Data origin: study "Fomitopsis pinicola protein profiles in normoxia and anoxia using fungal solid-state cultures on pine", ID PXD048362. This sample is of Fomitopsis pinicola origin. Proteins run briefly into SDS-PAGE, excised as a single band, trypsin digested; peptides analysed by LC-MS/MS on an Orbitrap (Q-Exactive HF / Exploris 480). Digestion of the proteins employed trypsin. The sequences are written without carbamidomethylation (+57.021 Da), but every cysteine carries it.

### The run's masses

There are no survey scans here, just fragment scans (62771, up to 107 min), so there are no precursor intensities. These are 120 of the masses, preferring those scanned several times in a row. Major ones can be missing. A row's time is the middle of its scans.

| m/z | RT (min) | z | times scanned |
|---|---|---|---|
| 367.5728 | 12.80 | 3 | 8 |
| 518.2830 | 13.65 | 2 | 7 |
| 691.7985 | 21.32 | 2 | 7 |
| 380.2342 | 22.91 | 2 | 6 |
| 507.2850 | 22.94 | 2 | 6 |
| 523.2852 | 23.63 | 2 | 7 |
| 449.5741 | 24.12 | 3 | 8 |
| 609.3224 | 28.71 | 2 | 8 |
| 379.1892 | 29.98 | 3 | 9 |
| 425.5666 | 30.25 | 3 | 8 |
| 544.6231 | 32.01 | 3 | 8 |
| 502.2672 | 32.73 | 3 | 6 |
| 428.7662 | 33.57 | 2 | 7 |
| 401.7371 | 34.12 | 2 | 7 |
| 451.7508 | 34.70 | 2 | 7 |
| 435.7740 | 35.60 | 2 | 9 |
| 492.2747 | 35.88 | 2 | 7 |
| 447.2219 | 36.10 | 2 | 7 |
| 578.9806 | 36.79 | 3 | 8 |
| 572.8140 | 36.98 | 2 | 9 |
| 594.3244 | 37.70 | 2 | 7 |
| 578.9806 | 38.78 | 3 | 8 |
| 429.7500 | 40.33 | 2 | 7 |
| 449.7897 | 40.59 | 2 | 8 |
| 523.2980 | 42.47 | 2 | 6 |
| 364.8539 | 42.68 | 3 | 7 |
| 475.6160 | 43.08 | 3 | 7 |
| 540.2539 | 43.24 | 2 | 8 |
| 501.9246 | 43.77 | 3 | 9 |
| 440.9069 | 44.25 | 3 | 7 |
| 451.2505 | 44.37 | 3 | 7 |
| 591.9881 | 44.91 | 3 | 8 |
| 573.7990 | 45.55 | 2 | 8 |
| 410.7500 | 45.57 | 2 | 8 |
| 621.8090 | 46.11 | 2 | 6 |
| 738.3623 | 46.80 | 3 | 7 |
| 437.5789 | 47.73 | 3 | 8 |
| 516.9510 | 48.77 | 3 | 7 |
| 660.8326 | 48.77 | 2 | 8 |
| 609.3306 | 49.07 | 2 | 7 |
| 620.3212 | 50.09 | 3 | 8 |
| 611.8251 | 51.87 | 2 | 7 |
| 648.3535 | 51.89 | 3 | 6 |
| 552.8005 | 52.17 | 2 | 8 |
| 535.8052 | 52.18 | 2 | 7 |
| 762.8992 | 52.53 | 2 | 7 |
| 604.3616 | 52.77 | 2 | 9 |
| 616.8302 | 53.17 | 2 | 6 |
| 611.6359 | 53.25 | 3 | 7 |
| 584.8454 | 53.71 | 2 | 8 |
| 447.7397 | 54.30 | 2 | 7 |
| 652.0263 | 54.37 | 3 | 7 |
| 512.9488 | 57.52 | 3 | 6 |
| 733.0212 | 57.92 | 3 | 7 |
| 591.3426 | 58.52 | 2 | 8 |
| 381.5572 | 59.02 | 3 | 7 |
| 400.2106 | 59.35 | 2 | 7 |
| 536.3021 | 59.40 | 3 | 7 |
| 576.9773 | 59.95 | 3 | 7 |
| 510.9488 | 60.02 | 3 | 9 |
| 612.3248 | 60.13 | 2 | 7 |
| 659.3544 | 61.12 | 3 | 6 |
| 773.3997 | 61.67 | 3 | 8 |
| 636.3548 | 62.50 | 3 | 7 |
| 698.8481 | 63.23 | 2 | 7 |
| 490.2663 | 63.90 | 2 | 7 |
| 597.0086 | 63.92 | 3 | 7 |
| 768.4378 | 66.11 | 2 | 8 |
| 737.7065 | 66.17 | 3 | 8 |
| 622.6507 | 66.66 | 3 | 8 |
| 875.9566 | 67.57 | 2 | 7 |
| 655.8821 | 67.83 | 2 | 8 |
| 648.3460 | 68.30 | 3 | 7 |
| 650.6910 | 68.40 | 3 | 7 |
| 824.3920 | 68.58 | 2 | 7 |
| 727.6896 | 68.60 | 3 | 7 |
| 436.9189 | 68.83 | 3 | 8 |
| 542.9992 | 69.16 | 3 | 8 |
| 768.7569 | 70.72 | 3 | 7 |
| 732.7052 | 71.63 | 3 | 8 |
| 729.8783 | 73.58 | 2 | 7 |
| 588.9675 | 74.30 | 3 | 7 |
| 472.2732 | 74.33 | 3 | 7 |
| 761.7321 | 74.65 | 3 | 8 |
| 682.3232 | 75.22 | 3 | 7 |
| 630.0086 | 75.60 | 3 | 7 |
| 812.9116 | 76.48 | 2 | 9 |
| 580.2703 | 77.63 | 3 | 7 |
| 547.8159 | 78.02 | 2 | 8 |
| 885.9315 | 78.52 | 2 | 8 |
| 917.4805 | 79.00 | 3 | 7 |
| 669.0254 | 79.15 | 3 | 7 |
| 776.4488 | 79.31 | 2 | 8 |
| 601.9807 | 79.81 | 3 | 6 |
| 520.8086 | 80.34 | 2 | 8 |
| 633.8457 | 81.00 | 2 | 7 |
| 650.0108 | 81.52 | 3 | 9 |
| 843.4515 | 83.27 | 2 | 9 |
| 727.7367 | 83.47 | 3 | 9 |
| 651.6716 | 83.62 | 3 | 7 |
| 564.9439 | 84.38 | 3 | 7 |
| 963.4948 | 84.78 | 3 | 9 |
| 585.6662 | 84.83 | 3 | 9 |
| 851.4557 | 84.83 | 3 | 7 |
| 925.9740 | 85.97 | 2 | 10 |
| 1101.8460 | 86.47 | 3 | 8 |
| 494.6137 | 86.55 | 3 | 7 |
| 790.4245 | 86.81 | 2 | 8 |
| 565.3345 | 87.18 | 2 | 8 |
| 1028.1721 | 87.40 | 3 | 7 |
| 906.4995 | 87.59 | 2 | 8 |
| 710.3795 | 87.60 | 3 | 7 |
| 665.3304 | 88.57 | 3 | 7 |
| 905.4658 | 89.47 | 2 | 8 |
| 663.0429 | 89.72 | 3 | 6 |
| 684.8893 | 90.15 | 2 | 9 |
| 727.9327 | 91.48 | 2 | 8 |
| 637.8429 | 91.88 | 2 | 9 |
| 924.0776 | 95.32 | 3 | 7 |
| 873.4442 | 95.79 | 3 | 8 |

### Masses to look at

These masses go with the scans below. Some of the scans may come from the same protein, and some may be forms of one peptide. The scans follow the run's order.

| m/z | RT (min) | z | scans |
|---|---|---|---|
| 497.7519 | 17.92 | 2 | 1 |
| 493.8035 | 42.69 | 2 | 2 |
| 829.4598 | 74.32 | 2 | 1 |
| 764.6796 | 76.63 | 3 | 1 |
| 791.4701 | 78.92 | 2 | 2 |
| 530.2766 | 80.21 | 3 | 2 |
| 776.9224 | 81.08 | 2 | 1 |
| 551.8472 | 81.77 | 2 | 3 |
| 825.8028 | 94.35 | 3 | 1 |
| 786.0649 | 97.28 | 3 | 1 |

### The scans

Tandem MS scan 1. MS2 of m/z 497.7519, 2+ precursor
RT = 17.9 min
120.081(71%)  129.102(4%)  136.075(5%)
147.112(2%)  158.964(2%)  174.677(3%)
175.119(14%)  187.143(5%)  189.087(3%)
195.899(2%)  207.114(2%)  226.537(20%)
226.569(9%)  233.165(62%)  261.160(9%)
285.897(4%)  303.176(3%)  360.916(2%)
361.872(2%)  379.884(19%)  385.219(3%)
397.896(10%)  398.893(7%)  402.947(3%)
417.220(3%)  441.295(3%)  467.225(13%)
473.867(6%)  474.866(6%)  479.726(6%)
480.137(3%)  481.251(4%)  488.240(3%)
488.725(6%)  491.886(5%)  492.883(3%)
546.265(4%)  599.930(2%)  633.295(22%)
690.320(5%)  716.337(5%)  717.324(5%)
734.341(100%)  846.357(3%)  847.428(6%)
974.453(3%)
Assigned peaks:
imm. F 120.081
y1 175.119
int. TS 189.087
a2 233.165
b2 261.160
y2 303.176
y3 417.220
y4 546.265
y5 633.295
y6-H2O 716.337
y6 734.341
y7 847.428
Peptide call: FITSENQR
P(correct): 0.99
Protein: Casein kinase II subunit alpha (FOMPIDRAFT_1024335, S8FLA8, Fomitopsis schrenkii)

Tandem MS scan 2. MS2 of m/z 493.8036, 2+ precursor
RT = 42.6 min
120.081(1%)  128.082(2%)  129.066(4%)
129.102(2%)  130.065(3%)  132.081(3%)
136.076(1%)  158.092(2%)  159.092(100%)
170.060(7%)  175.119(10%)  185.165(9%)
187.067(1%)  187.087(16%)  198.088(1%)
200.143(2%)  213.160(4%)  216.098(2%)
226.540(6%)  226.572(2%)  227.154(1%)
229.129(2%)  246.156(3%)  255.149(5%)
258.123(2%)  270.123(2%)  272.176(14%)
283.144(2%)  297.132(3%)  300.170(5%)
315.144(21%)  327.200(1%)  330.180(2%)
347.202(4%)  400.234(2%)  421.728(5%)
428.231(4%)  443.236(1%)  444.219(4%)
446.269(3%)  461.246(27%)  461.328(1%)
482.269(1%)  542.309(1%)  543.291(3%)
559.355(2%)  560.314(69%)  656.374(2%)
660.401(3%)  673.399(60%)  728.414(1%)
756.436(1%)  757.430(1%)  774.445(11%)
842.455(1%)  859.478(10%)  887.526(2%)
Assigned peaks:
y1-NH3 158.092
y1 175.119
a2 185.165
b2 213.160
b3 327.200
y4 446.269
y5 559.355
y6 660.401
y7-H2O 756.436
y7 774.445
y8 887.526
Peptide call: VLNTLTGIR
P(correct): 0.90
Protein: Heme peroxidase (FOMPIDRAFT_1052690, S8DVE2, Fomitopsis schrenkii)
Probably mixed in: GAWIVNTAR, charge 2, m/z 494.27; its peaks: b2 129.066, y2 246.156, b3 315.144, y3 347.202, y4 461.246, y5 560.314, y6 673.399, y7 859.478

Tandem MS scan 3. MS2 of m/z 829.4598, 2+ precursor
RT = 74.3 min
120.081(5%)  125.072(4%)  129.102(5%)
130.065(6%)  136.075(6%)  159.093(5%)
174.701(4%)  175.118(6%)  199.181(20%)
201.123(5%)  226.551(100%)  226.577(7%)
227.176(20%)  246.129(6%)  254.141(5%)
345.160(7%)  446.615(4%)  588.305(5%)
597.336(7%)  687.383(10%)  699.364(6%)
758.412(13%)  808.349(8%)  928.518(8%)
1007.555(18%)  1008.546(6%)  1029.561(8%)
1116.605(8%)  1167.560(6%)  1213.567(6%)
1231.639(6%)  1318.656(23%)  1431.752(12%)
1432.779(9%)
Assigned peaks:
y1 175.118
a2 199.181
b2 227.176
y6 588.305
y7 687.383
y8 758.412
y10 928.518
y11 1029.561
y12 1116.605
y13 1231.639
y14 1318.656
y15 1431.752
Peptide call: LIISDSTGLAVAEAAAR
P(correct): 0.99
Protein: Acetyl-CoA synthetase-like protein (FOMPIDRAFT_1118223, S8FM56, Fomitopsis schrenkii)

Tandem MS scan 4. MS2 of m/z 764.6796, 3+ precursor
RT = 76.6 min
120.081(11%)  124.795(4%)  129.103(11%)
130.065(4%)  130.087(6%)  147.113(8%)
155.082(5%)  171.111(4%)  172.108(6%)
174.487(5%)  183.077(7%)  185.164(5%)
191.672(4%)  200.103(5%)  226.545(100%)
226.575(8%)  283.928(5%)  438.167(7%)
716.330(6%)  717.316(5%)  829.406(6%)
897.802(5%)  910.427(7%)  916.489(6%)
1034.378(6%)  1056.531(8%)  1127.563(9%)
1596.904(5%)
Assigned peaks:
imm. F 120.081
y1-H2O 129.103
y1-NH3 130.087
y1 147.113
a2 172.108
b2-NH3 183.077
b2 200.103
y7 829.406
y16^2+ 910.427
b10-H2O 1034.378
y9 1056.531
y10 1127.563
Peptide call: QADGTFSDDDLANLLHDSTEK
P(correct): 0.90
Protein: a variant or close relative of Heme peroxidase (FOMPIDRAFT_1052690, S8DVE2, Fomitopsis schrenkii)

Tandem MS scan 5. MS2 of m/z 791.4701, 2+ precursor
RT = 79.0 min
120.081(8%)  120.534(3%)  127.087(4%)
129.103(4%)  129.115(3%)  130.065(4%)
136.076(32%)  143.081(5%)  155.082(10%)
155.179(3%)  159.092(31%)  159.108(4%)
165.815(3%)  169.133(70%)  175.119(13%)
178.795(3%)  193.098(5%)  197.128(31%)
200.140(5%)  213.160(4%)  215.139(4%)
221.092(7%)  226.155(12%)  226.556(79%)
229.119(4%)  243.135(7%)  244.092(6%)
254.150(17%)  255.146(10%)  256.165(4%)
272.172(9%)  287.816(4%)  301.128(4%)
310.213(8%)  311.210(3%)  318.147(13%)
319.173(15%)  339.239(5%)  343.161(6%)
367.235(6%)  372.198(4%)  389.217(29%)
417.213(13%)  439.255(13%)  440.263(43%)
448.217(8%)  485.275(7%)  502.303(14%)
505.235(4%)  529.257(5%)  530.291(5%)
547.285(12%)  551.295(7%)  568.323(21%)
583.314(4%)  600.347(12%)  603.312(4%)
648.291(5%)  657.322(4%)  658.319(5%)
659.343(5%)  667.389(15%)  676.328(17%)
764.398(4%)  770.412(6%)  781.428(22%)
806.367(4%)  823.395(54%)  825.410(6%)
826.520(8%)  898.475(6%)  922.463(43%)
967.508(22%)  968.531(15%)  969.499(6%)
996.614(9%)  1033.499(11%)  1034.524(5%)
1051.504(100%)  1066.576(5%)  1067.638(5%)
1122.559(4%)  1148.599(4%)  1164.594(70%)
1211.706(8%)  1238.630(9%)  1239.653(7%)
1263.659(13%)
Assigned peaks:
a2 129.103
y1 175.119
y5-H2O 485.275
y6-NH3 583.314
y6 600.347
y8 826.520
y10 996.614
y11 1067.638
y13 1211.706
Peptide call: VGTLGSAGILIPGVTAR
P(correct): 0.90
Protein: Acetyl-CoA synthetase-like protein (FOMPIDRAFT_1118223, S8FM56, Fomitopsis schrenkii)
Probably mixed in: YGPVIEVFEVEGSR, charge 2, m/z 790.90; its peaks: b2 221.092, b3 318.147, y3 319.173, b4 417.213, y4 448.217, y5 547.285, b6 659.343, y6 676.328, y7 823.395, y8 922.463, b9 1034.524, y9 1051.504, y10 1164.594, y11 1263.659

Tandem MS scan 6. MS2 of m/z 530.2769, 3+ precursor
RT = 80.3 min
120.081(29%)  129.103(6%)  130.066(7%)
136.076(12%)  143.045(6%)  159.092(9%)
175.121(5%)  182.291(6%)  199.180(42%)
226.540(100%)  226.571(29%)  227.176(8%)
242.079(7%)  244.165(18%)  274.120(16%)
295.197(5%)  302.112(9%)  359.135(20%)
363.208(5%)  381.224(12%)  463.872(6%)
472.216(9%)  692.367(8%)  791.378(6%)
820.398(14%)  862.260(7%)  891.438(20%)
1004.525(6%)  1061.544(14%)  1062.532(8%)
Assigned peaks:
imm. F 120.081
y1-H2O 129.103
imm. Y 136.076
imm. W 159.092
a2 199.180
b2 227.176
y2 244.165
int. DW-CO 274.120
int. DW 302.112
int. DWG 359.135
y3 381.224
y6 820.398
y7 891.438
y8 1004.525
y9 1061.544
Peptide call: LIDWGLAEFYHPK
P(correct): 0.99
Protein: Casein kinase II subunit alpha (FOMPIDRAFT_1024335, S8FLA8, Fomitopsis schrenkii)

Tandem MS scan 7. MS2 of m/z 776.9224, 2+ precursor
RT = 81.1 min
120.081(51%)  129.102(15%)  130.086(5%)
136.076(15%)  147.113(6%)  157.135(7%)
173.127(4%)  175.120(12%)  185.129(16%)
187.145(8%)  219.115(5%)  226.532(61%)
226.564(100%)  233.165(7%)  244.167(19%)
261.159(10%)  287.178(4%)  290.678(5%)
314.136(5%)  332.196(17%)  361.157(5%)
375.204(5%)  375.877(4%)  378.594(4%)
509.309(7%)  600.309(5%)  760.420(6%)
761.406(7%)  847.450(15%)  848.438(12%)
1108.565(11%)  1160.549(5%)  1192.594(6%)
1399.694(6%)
Assigned peaks:
imm. F 120.081
y1-H2O 129.102
y1-NH3 130.086
y1 147.113
a2 157.135
b2 185.129
y2 244.167
b3 332.196
int. FLN 375.204
y8 760.420
y9 847.450
y11 1108.565
Peptide call: IAFLNFSSGTTGLPK
P(correct): 0.99
Protein: Acetyl-CoA synthetase-like protein (FOMPIDRAFT_1118223, S8FM56, Fomitopsis schrenkii)

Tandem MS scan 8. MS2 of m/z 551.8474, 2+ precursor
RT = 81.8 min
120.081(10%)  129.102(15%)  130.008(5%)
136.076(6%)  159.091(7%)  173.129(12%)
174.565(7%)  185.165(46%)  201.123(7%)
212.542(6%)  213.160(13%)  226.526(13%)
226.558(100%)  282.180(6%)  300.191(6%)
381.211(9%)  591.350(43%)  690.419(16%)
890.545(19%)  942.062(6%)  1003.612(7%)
Assigned peaks: none
Peptide call: unknown

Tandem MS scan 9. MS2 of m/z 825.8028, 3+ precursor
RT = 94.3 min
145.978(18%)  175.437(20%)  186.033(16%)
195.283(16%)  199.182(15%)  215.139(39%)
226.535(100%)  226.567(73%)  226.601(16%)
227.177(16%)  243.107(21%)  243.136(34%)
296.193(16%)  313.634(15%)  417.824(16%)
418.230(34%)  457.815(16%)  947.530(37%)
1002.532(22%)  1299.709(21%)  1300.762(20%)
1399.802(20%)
Assigned peaks:
a2 199.182
b2 227.177
y4 418.230
y19^2+ 947.530
y9 1002.532
y12 1299.709
Peptide call: ILQNLAGGPNVVALLDVVRDPSSK
P(correct): 0.60
Protein: Casein kinase II subunit alpha (FOMPIDRAFT_1024335, S8FLA8, Fomitopsis schrenkii), if the peptide is right

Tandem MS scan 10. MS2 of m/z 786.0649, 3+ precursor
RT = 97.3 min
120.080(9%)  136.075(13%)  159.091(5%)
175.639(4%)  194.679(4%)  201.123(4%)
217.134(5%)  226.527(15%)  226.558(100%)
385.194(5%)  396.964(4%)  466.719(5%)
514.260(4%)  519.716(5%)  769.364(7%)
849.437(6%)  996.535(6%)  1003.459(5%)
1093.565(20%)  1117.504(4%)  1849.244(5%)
Assigned peaks:
imm. F 120.080
imm. Y 136.075
b8^2+ 466.719
b7 769.364
y7 849.437
b9 1003.459
y9 1093.565
Peptide call: HYPANSVYALFPFFTPEVTR
P(correct): 0.90
Protein: Heme peroxidase (FOMPIDRAFT_1052690, S8DVE2, Fomitopsis schrenkii)

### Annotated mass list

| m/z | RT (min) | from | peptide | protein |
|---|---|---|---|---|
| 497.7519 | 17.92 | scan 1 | FITSENQR | Casein kinase II subunit alpha (S8FLA8) |
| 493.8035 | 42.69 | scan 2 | VLNTLTGIR | Heme peroxidase (S8DVE2) |
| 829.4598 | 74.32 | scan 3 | LIISDSTGLAVAEAAAR | Acetyl-CoA synthetase-like protein (S8FM56) |
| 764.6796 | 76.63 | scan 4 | QADGTFSDDDLANLLHDSTEK | a variant or close relative of Heme peroxidase (S8DVE2) |
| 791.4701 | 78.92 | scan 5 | VGTLGSAGILIPGVTAR | Acetyl-CoA synthetase-like protein (S8FM56) |
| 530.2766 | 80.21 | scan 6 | LIDWGLAEFYHPK | Casein kinase II subunit alpha (S8FLA8) |
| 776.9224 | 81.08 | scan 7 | IAFLNFSSGTTGLPK | Acetyl-CoA synthetase-like protein (S8FM56) |
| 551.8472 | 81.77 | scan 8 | unknown | - |
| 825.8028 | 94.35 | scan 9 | ILQNLAGGPNVVALLDVVRDPSSK (uncertain) | Casein kinase II subunit alpha (S8FLA8), if the peptide is right |
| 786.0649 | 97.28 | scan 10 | HYPANSVYALFPFFTPEVTR | Heme peroxidase (S8DVE2) |

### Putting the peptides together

- Scans 1 and 6: 2 peptides of Casein kinase II subunit alpha (FOMPIDRAFT_1024335, S8FLA8, Fomitopsis schrenkii). These scans cover residues 174-186 and 285-292 of its 343 residues. Scan 9 may belong here too.
- Scans 2, 4 and 10: 3 peptides of Heme peroxidase (FOMPIDRAFT_1052690, S8DVE2, Fomitopsis schrenkii) or of its close relatives.
- Scans 3, 5 and 7: 3 peptides of Acetyl-CoA synthetase-like protein (FOMPIDRAFT_1118223, S8FM56, Fomitopsis schrenkii). These scans cover residues 126-142, 195-209 and 369-385 of its 572 residues.